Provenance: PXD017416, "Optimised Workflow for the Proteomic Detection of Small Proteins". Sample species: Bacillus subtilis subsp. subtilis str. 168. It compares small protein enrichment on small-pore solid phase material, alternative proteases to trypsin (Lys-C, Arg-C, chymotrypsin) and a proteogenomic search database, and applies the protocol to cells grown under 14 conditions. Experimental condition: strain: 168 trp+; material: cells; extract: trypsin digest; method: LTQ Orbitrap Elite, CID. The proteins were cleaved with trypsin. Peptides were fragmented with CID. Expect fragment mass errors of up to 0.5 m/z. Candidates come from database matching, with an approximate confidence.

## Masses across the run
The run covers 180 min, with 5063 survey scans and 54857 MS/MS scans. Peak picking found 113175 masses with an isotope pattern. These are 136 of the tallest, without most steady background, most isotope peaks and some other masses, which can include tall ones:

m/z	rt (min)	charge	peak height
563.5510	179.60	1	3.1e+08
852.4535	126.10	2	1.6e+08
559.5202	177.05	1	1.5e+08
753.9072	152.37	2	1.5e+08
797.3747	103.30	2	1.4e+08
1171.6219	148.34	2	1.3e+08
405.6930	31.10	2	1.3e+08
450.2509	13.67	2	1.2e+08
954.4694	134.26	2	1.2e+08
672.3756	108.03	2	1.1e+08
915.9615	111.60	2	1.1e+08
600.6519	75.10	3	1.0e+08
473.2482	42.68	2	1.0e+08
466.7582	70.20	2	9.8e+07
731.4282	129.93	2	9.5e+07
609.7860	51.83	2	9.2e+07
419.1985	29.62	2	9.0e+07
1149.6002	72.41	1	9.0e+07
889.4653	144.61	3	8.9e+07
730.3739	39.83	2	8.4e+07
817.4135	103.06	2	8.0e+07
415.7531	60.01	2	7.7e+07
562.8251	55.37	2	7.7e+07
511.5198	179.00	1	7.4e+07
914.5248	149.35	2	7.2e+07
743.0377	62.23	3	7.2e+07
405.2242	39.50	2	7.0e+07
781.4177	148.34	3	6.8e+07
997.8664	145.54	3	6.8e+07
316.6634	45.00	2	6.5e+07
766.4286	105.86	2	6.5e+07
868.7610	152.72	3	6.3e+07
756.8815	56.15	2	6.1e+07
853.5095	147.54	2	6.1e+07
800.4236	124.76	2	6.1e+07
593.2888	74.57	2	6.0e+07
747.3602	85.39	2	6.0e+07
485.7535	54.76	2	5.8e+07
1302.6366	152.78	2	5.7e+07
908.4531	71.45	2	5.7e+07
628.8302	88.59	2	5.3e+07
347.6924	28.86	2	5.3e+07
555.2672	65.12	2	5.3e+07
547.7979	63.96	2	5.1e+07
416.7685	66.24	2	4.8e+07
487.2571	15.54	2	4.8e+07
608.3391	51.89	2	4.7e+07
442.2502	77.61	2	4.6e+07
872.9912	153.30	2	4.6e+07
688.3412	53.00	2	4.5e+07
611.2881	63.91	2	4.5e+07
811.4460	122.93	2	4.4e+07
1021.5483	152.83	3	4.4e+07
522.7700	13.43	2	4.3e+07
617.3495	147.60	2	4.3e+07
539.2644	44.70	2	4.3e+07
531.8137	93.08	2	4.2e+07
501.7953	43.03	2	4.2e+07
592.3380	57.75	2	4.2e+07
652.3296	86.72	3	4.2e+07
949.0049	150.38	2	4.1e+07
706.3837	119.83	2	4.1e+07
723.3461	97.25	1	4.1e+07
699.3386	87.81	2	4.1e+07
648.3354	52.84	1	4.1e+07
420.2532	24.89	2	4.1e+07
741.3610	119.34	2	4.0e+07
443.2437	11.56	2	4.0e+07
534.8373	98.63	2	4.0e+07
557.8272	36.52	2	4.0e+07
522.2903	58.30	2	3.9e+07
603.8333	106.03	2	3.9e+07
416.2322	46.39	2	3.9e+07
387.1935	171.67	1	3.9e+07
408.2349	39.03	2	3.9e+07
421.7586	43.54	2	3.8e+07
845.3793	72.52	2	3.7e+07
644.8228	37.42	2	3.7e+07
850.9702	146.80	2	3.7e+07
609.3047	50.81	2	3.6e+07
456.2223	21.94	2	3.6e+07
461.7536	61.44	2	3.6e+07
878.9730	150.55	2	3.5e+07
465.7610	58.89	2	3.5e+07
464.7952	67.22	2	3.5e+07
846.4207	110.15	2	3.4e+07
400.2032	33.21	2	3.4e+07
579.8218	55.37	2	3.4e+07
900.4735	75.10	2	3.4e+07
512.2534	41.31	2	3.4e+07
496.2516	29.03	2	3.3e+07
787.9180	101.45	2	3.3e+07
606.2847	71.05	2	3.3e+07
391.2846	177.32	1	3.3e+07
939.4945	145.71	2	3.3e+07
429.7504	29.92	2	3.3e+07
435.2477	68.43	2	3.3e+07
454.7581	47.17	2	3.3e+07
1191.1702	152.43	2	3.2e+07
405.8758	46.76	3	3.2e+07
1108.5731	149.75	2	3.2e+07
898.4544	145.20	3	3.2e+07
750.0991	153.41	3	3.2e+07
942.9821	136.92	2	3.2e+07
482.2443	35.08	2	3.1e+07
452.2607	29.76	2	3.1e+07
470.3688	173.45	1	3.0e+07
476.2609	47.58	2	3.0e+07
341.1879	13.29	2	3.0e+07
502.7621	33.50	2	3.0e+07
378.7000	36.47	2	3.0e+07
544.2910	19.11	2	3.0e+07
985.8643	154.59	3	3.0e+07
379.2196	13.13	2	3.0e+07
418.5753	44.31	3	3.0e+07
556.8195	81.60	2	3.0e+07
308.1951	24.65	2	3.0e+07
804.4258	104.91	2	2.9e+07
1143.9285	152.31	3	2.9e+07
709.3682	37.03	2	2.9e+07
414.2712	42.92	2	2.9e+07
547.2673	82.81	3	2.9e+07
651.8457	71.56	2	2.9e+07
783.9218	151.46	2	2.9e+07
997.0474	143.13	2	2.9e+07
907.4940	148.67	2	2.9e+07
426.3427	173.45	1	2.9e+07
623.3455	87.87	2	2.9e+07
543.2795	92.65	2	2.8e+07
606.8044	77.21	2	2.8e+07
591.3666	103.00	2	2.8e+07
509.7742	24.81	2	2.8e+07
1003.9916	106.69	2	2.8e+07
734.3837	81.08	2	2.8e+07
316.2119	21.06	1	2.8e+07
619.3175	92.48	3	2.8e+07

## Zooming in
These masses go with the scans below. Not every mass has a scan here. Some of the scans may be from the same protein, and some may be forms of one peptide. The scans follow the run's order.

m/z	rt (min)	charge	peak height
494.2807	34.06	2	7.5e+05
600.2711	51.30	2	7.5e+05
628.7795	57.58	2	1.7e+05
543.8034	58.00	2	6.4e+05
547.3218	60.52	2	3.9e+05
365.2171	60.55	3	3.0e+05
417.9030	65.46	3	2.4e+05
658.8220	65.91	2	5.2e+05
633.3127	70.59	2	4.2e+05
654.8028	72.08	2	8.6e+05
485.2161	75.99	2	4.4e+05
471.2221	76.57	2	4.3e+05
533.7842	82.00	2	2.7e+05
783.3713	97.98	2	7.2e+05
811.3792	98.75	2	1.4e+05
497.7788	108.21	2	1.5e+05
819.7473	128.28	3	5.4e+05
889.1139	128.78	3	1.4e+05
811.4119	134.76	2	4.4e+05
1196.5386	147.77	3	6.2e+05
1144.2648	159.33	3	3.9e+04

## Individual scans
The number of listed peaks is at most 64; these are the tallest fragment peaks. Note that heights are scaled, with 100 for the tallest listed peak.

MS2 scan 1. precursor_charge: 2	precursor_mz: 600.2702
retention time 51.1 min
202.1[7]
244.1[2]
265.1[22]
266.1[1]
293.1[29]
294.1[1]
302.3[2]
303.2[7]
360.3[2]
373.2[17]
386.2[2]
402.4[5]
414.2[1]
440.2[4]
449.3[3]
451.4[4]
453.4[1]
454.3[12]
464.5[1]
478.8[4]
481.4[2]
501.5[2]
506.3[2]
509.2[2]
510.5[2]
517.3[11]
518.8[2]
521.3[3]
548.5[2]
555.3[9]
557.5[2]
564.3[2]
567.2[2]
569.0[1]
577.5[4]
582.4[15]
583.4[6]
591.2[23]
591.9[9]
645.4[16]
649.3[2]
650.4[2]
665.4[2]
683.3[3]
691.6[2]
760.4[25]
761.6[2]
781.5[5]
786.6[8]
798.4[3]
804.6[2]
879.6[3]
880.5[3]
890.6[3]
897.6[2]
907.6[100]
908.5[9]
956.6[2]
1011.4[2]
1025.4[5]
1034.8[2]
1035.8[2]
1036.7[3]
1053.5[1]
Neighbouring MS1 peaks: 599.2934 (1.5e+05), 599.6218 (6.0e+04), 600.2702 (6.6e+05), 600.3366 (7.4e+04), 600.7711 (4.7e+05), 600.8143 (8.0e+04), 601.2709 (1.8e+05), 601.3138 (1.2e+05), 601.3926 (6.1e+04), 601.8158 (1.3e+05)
What it could be:
1. YEFDQDVQR - almost certain
Protein: Protein RocB (rocB, P39635)
Marked peaks:
303.2,y2
402.4,y3
517.3,y4
645.4,y5
760.4,y6
907.6,y7
454.3,y7²⁺
518.8,y8²⁺
293.1,b2
440.2,b3
555.3,b4
683.3,b5
798.4,b6
1025.4,b8
880.5,b7-NH3
265.1,a2
591.2,p-H2O²⁺
761.6,y6 iso1
908.5,y7 iso1

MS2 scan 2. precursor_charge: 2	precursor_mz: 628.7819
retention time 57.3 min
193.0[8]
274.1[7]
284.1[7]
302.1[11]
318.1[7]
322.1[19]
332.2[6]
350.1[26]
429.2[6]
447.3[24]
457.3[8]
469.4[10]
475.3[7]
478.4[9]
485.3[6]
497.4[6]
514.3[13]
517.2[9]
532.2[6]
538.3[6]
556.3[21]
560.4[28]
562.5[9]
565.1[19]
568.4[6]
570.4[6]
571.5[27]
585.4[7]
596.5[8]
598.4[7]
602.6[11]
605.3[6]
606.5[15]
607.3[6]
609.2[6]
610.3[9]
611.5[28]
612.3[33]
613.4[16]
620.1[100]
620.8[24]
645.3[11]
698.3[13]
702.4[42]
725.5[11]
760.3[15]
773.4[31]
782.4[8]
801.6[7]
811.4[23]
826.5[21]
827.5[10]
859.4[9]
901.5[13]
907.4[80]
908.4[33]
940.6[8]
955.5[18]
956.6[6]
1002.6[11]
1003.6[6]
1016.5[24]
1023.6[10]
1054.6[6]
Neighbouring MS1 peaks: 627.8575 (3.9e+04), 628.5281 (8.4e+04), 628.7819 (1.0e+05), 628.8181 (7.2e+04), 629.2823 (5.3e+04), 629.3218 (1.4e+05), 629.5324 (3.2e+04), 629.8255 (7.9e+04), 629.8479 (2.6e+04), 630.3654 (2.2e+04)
What it could be:
1. [Carbamidomethyl]-YEFDQDVQR - about even
2. YE[Carbamidomethyl]FDQDVQR - less likely
Too few site-determining ions to place the modification firmly.
Protein: Protein RocB (rocB, P39635), if the peptide is right
Marked peaks under the best match:
517.2,y4
645.3,y5
760.3,y6
907.4,y7
350.1,b2
497.4,b3
612.3,b4
332.2,b2-H2O
193.0,a1
322.1,a2
469.4,a3
620.1,p-H2O²⁺
613.4,b4 iso1
908.4,y7 iso1

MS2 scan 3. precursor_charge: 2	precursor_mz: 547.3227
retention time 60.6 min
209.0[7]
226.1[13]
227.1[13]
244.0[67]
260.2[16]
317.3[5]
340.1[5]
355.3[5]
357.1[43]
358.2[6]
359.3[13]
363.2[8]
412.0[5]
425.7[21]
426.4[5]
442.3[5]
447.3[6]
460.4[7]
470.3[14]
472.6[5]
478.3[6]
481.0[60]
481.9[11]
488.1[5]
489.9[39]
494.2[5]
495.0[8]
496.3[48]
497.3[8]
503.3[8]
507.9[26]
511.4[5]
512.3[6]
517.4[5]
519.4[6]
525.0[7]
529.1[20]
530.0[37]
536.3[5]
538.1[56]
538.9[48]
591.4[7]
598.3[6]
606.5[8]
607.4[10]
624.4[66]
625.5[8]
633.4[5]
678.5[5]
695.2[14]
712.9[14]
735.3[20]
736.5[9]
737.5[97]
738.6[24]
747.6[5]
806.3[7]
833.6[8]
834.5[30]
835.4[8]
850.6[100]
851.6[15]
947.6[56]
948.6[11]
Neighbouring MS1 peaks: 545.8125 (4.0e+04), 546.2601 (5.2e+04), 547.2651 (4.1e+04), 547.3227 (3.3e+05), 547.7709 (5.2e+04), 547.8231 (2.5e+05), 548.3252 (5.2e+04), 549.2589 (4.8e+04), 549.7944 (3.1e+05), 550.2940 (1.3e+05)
What it could be:
1. DQLLQHVIK - almost certain
Protein: Protein RocB (rocB, P39635)
Marked peaks:
260.2,y2
359.3,y3
496.3,y4
624.4,y5
737.5,y6
850.6,y7
425.7,y7²⁺
489.9,y8²⁺
244.0,b2
357.1,b3
470.3,b4
598.3,b5
735.3,b6
834.5,b7
947.6,b8
478.3,y4-H2O
607.4,y5-NH3
833.6,y7-NH3
226.1,b2-H2O
227.1,b2-NH3
340.1,b3-NH3
442.3,a4
538.1,p-H2O²⁺
358.2,b3 iso1
497.3,y4 iso1
625.5,y5 iso1
738.6,y6 iso1
835.4,b7 iso1
851.6,y7 iso1
948.6,b8 iso1

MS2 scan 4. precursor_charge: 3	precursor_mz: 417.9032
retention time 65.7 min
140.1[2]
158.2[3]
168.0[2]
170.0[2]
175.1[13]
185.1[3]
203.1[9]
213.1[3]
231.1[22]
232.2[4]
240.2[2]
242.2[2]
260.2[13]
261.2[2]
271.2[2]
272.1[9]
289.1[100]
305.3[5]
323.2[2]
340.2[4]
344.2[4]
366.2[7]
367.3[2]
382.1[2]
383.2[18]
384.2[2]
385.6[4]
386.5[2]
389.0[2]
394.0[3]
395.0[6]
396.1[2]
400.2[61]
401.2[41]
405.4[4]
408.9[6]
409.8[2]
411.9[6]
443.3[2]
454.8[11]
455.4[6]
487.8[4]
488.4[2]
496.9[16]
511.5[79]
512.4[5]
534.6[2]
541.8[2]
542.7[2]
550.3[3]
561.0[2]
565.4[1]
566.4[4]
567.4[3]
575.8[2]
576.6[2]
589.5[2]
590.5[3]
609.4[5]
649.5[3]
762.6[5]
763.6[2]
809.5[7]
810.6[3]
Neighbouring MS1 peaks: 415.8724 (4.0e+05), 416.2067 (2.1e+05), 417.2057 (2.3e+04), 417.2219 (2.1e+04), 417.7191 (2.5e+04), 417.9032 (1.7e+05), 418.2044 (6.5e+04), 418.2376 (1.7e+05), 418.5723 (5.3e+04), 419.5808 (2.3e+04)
What it could be:
1. TEIVSLPHDIK - almost certain
Protein: UPF0053 protein YhdP (yhdP, O07585)
Marked peaks:
260.2,y2
609.4,y5
305.3,y5²⁺
809.5,y7
405.4,y7²⁺
454.8,y8²⁺
511.5,y9²⁺
575.8,y10²⁺
231.1,b2
344.2,b3
443.3,b4
496.9,b9²⁺
213.1,b2-H2O
203.1,a2
810.6,y7 iso1

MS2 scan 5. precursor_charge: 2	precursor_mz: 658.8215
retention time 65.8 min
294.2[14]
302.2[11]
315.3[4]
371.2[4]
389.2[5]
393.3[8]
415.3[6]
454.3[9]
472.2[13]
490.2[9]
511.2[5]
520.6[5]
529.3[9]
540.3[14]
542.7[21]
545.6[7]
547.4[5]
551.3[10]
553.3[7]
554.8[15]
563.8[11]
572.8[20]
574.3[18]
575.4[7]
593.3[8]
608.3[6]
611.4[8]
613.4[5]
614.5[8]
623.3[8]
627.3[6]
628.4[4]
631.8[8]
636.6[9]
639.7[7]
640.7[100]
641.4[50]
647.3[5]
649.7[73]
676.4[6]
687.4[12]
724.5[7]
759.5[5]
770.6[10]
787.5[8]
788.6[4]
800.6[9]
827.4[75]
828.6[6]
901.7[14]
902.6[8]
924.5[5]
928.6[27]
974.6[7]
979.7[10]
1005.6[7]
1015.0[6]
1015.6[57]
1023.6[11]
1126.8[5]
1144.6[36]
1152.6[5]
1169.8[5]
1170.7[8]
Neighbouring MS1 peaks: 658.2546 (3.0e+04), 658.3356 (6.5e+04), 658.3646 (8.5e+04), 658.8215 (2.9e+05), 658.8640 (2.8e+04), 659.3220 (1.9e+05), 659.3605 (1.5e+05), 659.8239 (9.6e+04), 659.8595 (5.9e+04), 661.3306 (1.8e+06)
What it could be:
1. TAESTGETFVFK - almost certain
Protein: Protein RocB (rocB, P39635)
Marked peaks:
294.2,y2
393.3,y3
540.3,y4
770.6,y6
827.4,y7
928.6,y8
1015.6,y9
1144.6,y10
572.8,y10²⁺
608.3,y11²⁺
302.2,b3
389.2,b4
490.2,b5
547.4,b6
676.4,b7
924.5,b9
1023.6,b10
1170.7,b11
623.3,y5-H2O
563.8,y10-H2O²⁺
371.2,b4-H2O
472.2,b5-H2O
529.3,b6-H2O
759.5,b8-H2O
1005.6,b10-H2O
1152.6,b11-H2O
649.7,p-H2O²⁺
828.6,y7 iso1

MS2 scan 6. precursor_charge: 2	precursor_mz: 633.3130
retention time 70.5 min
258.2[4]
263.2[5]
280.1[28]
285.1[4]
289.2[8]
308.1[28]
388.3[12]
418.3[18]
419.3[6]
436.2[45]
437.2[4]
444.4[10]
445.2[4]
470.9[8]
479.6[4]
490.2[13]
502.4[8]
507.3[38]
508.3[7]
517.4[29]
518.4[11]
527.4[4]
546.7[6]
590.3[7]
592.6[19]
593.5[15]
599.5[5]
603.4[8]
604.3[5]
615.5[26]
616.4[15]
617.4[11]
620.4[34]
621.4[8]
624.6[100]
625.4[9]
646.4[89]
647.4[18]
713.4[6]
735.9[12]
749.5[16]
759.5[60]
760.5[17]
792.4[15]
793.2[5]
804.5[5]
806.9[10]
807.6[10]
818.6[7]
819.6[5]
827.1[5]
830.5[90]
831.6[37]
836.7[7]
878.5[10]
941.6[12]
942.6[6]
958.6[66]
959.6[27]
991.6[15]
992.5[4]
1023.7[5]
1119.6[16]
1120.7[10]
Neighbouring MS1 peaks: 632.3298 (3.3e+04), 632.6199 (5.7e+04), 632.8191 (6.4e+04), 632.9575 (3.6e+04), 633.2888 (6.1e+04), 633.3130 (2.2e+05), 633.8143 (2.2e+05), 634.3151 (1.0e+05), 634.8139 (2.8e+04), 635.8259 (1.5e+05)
What it could be:
1. C[Carbamidomethyl]FQAIEELQK - almost certain
Protein: Protein RocB (rocB, P39635)
Marked peaks:
388.3,y3
517.4,y4
646.4,y5
759.5,y6
830.5,y7
958.6,y8
308.1,b2
436.2,b3
507.3,b4
620.4,b5
749.5,b6
878.5,b7
991.6,b8
1119.6,b9
258.2,y2-NH3
941.6,y8-NH3
470.9,y8-H2O²⁺
418.3,b3-H2O
490.2,b4-NH3
603.4,b5-NH3
280.1,a2
624.6,p-H2O²⁺
437.2,b3 iso1
508.3,b4 iso1
518.4,y4 iso1
621.4,b5 iso1
647.4,y5 iso1
760.5,y6 iso1
831.6,y7 iso1
942.6,y8-NH3 iso1
959.6,y8 iso1
992.5,b8 iso1
1120.7,b9 iso1

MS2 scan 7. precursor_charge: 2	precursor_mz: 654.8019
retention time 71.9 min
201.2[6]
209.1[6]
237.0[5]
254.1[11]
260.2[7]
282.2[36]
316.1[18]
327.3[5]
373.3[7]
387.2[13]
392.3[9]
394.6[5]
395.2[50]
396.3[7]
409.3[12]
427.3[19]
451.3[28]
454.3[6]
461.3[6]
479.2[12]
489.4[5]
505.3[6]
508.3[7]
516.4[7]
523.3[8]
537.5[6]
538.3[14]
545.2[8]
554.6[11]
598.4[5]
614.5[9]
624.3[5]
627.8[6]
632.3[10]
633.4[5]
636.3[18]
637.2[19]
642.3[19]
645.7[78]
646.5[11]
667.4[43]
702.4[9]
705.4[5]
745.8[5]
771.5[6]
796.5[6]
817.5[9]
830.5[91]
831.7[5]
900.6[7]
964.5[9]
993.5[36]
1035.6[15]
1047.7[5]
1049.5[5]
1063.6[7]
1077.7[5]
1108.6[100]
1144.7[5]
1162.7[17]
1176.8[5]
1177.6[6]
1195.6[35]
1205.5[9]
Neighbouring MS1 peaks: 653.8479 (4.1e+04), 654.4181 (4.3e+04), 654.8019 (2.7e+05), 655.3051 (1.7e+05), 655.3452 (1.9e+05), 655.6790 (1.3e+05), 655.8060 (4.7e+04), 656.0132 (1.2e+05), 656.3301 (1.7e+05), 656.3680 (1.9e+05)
What it could be:
1. LSDYYEEYVK - almost certain
Protein: Protein RocB (rocB, P39635)
Marked peaks:
409.3,y3
538.3,y4
667.4,y5
830.5,y6
993.5,y7
1108.6,y8
1195.6,y9
598.4,y9²⁺
201.2,b2
316.1,b3
479.2,b4
642.3,b5
1063.6,b8
1162.7,b9
392.3,y3-NH3
1177.6,y9-H2O
461.3,b4-H2O
624.3,b5-H2O
1144.7,b9-H2O
451.3,a4
645.7,p-H2O²⁺
831.7,y6 iso1

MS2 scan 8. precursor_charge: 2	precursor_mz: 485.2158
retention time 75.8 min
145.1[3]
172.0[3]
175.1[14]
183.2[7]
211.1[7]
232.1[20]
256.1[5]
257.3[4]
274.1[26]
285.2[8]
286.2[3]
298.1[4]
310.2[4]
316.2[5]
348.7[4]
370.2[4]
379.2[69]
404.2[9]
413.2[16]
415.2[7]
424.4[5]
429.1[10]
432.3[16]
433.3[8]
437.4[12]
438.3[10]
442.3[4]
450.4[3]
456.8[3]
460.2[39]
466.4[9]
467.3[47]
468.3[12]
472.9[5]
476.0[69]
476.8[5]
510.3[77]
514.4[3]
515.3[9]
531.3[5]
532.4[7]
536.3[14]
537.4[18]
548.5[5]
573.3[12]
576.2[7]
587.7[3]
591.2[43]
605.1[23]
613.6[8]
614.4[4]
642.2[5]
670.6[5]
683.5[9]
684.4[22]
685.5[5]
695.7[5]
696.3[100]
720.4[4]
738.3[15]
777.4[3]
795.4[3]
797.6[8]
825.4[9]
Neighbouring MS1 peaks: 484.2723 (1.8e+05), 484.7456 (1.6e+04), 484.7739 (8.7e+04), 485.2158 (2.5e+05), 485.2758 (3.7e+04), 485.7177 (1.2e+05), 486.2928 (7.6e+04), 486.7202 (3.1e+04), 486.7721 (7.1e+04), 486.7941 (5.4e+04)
What it could be:
1. SGEWMFGR - almost certain
Protein: Protein RocB (rocB, P39635)
Marked peaks:
175.1,y1
232.1,y2
379.2,y3
510.3,y4
696.3,y5
348.7,y5²⁺
825.4,y6
413.2,y6²⁺
145.1,b2
274.1,b3
460.2,b4
591.2,b5
738.3,b6
795.4,b7
404.2,y6-H2O²⁺
256.1,b3-H2O
573.3,b5-H2O
720.4,b6-H2O
777.4,b7-H2O
476.0,p-H2O²⁺

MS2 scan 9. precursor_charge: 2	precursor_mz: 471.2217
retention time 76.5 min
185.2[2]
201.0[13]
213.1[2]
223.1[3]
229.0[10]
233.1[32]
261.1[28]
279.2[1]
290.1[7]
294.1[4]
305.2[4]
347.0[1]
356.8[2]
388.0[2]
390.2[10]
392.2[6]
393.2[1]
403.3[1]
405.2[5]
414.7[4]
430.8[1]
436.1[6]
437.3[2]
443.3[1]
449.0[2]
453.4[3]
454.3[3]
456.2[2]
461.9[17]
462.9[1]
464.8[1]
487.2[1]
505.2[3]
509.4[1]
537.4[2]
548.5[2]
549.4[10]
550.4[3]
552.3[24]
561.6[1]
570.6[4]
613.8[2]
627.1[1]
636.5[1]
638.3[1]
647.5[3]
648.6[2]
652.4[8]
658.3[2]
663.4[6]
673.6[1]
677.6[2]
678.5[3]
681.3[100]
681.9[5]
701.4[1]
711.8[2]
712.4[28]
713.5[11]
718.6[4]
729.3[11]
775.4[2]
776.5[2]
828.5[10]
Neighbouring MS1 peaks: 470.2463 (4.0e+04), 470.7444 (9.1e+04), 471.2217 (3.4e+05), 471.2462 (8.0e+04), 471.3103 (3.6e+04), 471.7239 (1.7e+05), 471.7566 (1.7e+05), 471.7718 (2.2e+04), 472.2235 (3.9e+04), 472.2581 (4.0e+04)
What it could be:
1. IFEFDDR - almost certain
Protein: UPF0053 protein YhdP (yhdP, O07585)
Marked peaks:
290.1,y2
405.2,y3
552.3,y4
681.3,y5
828.5,y6
414.7,y6²⁺
261.1,b2
390.2,b3
537.4,b4
652.4,b5
663.4,y5-H2O
233.1,a2

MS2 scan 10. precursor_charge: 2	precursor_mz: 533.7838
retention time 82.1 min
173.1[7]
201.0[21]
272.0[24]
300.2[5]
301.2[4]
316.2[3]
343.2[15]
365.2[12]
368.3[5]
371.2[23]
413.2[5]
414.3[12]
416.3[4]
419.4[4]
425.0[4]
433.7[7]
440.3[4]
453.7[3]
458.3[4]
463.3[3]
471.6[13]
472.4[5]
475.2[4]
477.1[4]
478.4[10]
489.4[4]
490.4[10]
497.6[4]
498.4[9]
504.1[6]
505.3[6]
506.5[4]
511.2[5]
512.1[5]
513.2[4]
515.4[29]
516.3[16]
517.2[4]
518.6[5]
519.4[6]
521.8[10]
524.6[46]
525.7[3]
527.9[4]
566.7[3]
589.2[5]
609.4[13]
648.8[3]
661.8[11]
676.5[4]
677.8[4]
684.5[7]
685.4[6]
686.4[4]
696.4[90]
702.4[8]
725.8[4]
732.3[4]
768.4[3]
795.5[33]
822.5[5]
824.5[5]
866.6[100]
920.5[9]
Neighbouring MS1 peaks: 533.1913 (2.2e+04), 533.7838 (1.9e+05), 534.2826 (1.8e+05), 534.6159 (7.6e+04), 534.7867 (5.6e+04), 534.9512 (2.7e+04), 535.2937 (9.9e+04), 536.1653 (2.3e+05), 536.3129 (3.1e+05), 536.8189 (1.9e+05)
What it could be:
1. AEAVSMLFAK - almost certain
Protein: UPF0053 protein YhdP (yhdP, O07585)
Marked peaks:
365.2,y3
478.4,y4
609.4,y5
696.4,y6
795.5,y7
866.6,y8
498.4,y9²⁺
201.0,b2
272.0,b3
371.2,b4
458.3,b5
589.2,b6
702.4,b7
920.5,b9
440.3,b5-H2O
173.1,a2
343.2,a4
524.6,p-H2O²⁺

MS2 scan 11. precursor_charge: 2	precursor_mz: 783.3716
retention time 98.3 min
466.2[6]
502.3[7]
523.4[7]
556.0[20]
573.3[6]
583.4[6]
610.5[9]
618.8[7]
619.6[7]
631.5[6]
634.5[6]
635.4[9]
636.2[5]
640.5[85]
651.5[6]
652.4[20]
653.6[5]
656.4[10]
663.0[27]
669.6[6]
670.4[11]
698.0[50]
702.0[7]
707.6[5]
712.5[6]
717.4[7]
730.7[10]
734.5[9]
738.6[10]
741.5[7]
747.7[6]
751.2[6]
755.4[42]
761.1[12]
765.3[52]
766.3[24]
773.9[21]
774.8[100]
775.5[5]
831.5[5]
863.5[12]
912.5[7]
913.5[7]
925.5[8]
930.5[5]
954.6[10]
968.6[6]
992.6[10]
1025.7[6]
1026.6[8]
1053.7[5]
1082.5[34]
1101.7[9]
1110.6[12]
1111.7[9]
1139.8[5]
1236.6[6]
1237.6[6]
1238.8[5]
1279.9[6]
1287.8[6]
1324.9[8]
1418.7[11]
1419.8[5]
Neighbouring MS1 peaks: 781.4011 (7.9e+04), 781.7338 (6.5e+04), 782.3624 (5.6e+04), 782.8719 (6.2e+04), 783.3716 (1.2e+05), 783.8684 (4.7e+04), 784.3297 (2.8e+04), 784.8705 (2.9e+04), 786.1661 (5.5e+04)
What it could be:
1. GIDPEQC[Carbamidomethyl]IEQTFK picked at isotope +1 - almost certain
Protein: Protein RocB (rocB, P39635)
Marked peaks:
523.4,y4
652.4,y5
765.3,y6
925.5,y7
1053.7,y8
698.0,y11²⁺
913.5,b8
1418.7,b12
634.5,y5-H2O
635.4,y5-NH3
640.5,y10²⁺ or b6
773.9,p-H2O²⁺
774.8,p-NH3²⁺
766.3,y6 iso1
1419.8,b12 iso1

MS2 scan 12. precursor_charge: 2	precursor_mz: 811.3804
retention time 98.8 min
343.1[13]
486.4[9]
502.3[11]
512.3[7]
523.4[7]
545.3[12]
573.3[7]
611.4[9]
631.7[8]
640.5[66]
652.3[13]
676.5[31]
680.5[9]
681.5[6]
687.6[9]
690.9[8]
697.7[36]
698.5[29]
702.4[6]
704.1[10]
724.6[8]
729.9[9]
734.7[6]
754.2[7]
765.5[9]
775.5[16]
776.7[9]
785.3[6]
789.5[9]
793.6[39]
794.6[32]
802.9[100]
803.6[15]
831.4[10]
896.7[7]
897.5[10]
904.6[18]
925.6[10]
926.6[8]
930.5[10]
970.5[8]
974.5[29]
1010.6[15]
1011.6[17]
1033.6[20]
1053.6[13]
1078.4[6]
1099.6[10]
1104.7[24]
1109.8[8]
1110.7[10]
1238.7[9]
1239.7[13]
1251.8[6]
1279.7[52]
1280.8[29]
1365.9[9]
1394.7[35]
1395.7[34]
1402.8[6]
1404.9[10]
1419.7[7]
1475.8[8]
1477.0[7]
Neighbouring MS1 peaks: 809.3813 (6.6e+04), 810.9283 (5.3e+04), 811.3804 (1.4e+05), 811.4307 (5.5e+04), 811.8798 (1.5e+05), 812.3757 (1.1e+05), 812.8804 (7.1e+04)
What it could be:
1. [Carbamidomethyl]-GIDPEQC[Carbamidomethyl]IEQTFK - highly likely
Protein: Protein RocB (rocB, P39635)
Marked peaks:
523.4,y4
652.3,y5
765.5,y6
925.6,y7
1053.6,y8
1279.7,y10
640.5,y10²⁺
1394.7,y11
343.1,b3
970.5,b8
1099.6,b9
1475.8,b12
697.7,y11²⁺ or b6
802.9,p-H2O²⁺
926.6,y7 iso1
1280.8,y10 iso1
1395.7,y11 iso1
1477.0,b12 iso1

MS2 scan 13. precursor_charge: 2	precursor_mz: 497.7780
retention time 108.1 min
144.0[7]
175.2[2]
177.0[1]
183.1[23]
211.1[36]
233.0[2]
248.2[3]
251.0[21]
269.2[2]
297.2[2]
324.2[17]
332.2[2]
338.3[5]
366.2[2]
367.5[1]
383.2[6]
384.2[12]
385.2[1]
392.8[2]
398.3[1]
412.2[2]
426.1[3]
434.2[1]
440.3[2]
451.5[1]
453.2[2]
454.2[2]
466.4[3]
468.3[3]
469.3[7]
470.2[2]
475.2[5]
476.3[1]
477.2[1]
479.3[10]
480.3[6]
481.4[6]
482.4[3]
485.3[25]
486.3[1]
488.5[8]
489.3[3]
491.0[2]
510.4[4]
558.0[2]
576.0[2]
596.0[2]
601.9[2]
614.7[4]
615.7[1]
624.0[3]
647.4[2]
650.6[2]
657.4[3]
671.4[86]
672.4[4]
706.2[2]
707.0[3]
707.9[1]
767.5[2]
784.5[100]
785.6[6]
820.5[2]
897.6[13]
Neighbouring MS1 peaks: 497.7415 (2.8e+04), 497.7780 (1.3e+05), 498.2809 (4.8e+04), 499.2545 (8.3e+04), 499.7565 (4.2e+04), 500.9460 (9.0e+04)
What it could be:
1. PLIWFYR - highly likely
2. PIIWFYR - less likely
The sequence fits with Ile and with Leu.
Protein: UPF0053 protein YhdP (yhdP, O07585) (or a close relative)
Marked peaks under the best match:
338.3,y2
485.3,y3
671.4,y4
784.5,y5
392.8,y5²⁺
897.6,y6
211.1,b2
324.2,b3
510.4,b4
657.4,b5
820.5,b6
468.3,y3-NH3
767.5,y5-NH3
183.1,a2
486.3,y3 iso1
672.4,y4 iso1
785.6,y5 iso1

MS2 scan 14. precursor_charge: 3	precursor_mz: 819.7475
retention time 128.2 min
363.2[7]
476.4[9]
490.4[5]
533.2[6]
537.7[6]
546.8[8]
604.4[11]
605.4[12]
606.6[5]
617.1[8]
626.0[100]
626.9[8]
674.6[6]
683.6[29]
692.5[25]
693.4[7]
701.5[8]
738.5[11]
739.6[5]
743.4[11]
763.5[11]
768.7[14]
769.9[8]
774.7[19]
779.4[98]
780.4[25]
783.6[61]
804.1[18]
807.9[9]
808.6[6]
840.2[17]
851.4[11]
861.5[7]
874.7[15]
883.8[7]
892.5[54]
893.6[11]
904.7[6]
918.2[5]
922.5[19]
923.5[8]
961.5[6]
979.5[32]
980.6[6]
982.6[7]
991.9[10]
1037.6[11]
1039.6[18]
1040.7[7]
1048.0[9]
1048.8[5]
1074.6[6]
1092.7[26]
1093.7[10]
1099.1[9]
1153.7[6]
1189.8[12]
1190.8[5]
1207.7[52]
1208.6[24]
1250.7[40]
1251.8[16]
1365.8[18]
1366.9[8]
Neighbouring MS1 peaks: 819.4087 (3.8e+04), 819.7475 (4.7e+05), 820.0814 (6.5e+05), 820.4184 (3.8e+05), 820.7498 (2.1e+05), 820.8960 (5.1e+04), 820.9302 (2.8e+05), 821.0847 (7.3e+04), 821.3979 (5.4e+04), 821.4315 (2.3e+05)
What it could be:
1. EVHVGDTLAGIDPNFISSEITSR - almost certain
Protein: Protein RocB (rocB, P39635)
Marked peaks:
363.2,y3
476.4,y4
605.4,y5
692.5,y6
779.4,y7
892.5,y8
1039.6,y9
1153.7,y10
1250.7,y11
626.0,y11²⁺
1365.8,y12
683.6,y12²⁺
768.7,y14²⁺
804.1,y15²⁺
738.5,b7
851.4,b8
922.5,b9
979.5,b10
490.4,b10²⁺
1092.7,b11
546.8,b11²⁺
1207.7,b12
604.4,b12²⁺
783.6,b15²⁺
840.2,b16²⁺
883.8,b17²⁺
991.9,b19²⁺
1048.0,b20²⁺
617.1,y11-H2O²⁺
1037.6,y20-H2O²⁺
961.5,b10-H2O
1074.6,b11-H2O
874.7,b17-H2O²⁺
918.2,b18-H2O²⁺
982.6,b19-H2O²⁺
693.4,y6 iso1
739.6,b7 iso1
780.4,y7 iso1
893.6,y8 iso1
923.5,b9 iso1
980.6,b10 iso1
1040.7,y9 iso1
1093.7,b11 iso1
1208.6,b12 iso1
1251.8,y11 iso1
1366.9,y12 iso1

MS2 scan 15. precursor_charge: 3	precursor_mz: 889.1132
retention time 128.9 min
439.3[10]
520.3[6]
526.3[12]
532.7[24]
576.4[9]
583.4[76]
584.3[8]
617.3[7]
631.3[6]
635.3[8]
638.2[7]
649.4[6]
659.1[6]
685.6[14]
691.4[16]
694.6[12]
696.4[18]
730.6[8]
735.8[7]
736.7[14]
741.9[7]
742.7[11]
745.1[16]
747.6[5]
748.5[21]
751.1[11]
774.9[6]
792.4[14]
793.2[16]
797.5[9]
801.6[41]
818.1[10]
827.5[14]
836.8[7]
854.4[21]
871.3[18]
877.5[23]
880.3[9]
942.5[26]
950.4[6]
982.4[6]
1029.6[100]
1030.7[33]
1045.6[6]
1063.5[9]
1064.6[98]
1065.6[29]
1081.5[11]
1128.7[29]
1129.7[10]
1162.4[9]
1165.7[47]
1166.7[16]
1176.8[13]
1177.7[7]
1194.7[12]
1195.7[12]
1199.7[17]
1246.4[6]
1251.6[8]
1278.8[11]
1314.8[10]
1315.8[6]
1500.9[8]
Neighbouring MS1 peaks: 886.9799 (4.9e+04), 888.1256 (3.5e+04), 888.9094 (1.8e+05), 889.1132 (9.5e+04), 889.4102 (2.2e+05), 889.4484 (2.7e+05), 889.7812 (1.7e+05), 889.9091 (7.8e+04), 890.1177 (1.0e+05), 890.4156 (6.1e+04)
What it could be:
1. QLHYLAAINTDFITPLYDGDQTR - highly likely
Protein: Protein RocB (rocB, P39635)
Marked peaks:
576.4,y5
691.4,y6
854.4,y7
1064.6,y9
1165.7,y10
583.4,y10²⁺
1278.8,y11
797.5,b7
694.6,b12²⁺
1500.9,b13
751.1,b13²⁺
801.6,b14²⁺
1045.6,b18²⁺
1195.7,b21²⁺
1246.4,b22²⁺
950.4,y8-NH3
685.6,b12-H2O²⁺
741.9,b13-H2O²⁺
1065.6,y9 iso1
1166.7,y10 iso1

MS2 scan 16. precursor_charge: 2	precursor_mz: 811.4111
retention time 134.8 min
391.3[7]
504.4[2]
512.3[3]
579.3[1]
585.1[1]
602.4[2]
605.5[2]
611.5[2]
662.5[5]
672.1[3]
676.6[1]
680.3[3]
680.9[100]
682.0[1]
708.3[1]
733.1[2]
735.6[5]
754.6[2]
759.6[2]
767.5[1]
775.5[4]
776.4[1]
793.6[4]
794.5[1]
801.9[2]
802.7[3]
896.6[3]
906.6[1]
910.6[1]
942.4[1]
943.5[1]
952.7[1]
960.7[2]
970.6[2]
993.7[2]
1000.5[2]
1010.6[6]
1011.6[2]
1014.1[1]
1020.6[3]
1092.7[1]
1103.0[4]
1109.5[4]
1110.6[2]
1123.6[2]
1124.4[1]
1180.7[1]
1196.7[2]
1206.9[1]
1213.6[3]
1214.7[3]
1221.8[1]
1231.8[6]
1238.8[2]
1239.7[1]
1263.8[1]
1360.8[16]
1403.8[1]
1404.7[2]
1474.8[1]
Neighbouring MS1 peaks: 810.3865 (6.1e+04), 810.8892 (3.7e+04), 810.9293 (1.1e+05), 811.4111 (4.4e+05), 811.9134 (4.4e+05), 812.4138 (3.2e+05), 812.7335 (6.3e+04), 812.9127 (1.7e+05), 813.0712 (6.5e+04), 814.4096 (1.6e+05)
What it could be:
1. NFPGWNMIGTIPFK - almost certain
Protein: Protein RocB (rocB, P39635)
Marked peaks:
391.3,y3
504.4,y4
605.5,y5
662.5,y6
775.5,y7
1020.6,y9
1360.8,y12
680.9,y12²⁺
754.6,y13²⁺
960.7,b8
1231.8,b11
1213.6,b11-H2O
1214.7,b11-NH3
776.4,y7 iso1

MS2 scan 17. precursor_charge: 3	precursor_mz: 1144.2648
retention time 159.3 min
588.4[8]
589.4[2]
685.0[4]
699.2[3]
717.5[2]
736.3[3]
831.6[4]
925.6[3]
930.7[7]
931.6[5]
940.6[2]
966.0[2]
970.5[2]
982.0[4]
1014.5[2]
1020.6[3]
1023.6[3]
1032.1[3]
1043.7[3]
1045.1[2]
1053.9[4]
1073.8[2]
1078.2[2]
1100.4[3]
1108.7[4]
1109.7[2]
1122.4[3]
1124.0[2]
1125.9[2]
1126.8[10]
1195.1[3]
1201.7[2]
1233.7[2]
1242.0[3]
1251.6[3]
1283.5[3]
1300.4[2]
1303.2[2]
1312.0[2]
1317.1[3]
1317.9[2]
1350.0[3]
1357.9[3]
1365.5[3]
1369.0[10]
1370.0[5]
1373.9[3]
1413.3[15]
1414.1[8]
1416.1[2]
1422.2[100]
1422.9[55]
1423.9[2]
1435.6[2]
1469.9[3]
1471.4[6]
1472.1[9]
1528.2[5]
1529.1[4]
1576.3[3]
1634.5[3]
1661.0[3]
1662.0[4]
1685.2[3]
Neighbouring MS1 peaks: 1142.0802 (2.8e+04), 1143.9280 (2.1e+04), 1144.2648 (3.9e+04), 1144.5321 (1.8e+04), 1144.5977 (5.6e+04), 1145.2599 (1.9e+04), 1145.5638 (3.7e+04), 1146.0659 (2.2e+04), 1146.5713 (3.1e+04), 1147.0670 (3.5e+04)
What it could be: no confident match

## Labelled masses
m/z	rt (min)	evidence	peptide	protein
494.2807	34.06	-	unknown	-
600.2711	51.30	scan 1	YEFDQDVQR	rocB
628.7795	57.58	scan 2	[Carbamidomethyl]-YEFDQDVQR (only a guess)	rocB, if the peptide is right
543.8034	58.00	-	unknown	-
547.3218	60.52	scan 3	DQLLQHVIK	rocB
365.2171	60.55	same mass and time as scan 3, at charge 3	DQLLQHVIK	rocB
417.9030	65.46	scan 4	TEIVSLPHDIK	yhdP
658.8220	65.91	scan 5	TAESTGETFVFK	rocB
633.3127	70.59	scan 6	C[Carbamidomethyl]FQAIEELQK	rocB
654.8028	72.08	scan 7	LSDYYEEYVK	rocB
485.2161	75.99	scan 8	SGEWMFGR	rocB
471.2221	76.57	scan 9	IFEFDDR	yhdP
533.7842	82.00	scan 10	AEAVSMLFAK	yhdP
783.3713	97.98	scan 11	GIDPEQC[Carbamidomethyl]IEQTFK picked at isotope +1	rocB
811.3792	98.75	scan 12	[Carbamidomethyl]-GIDPEQC[Carbamidomethyl]IEQTFK	rocB
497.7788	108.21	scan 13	PLIWFYR	yhdP (or a close relative)
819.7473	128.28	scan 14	EVHVGDTLAGIDPNFISSEITSR	rocB
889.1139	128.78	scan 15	QLHYLAAINTDFITPLYDGDQTR	rocB
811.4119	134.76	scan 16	NFPGWNMIGTIPFK	rocB
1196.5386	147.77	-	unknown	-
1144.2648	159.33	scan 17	unknown	-

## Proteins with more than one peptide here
- Scans 1, 3, 5, 6, 7, 8, 11, 12, 14, 15 and 16: 10 peptides of Protein RocB (rocB, P39635). These scans cover residues 121-129, 133-140, 200-222, 242-264, 338-347, 376-388, 399-408, 438-446, 452-463 and 490-503 of its 566 residues. Scan 2 may belong here too.
- Scans 4, 9, 10 and 13: 4 peptides of UPF0053 protein YhdP (yhdP, O07585). These scans cover residues 131-147, 208-214 and 224-234 of its 444 residues. 1 of the peptides could also come from a close relative.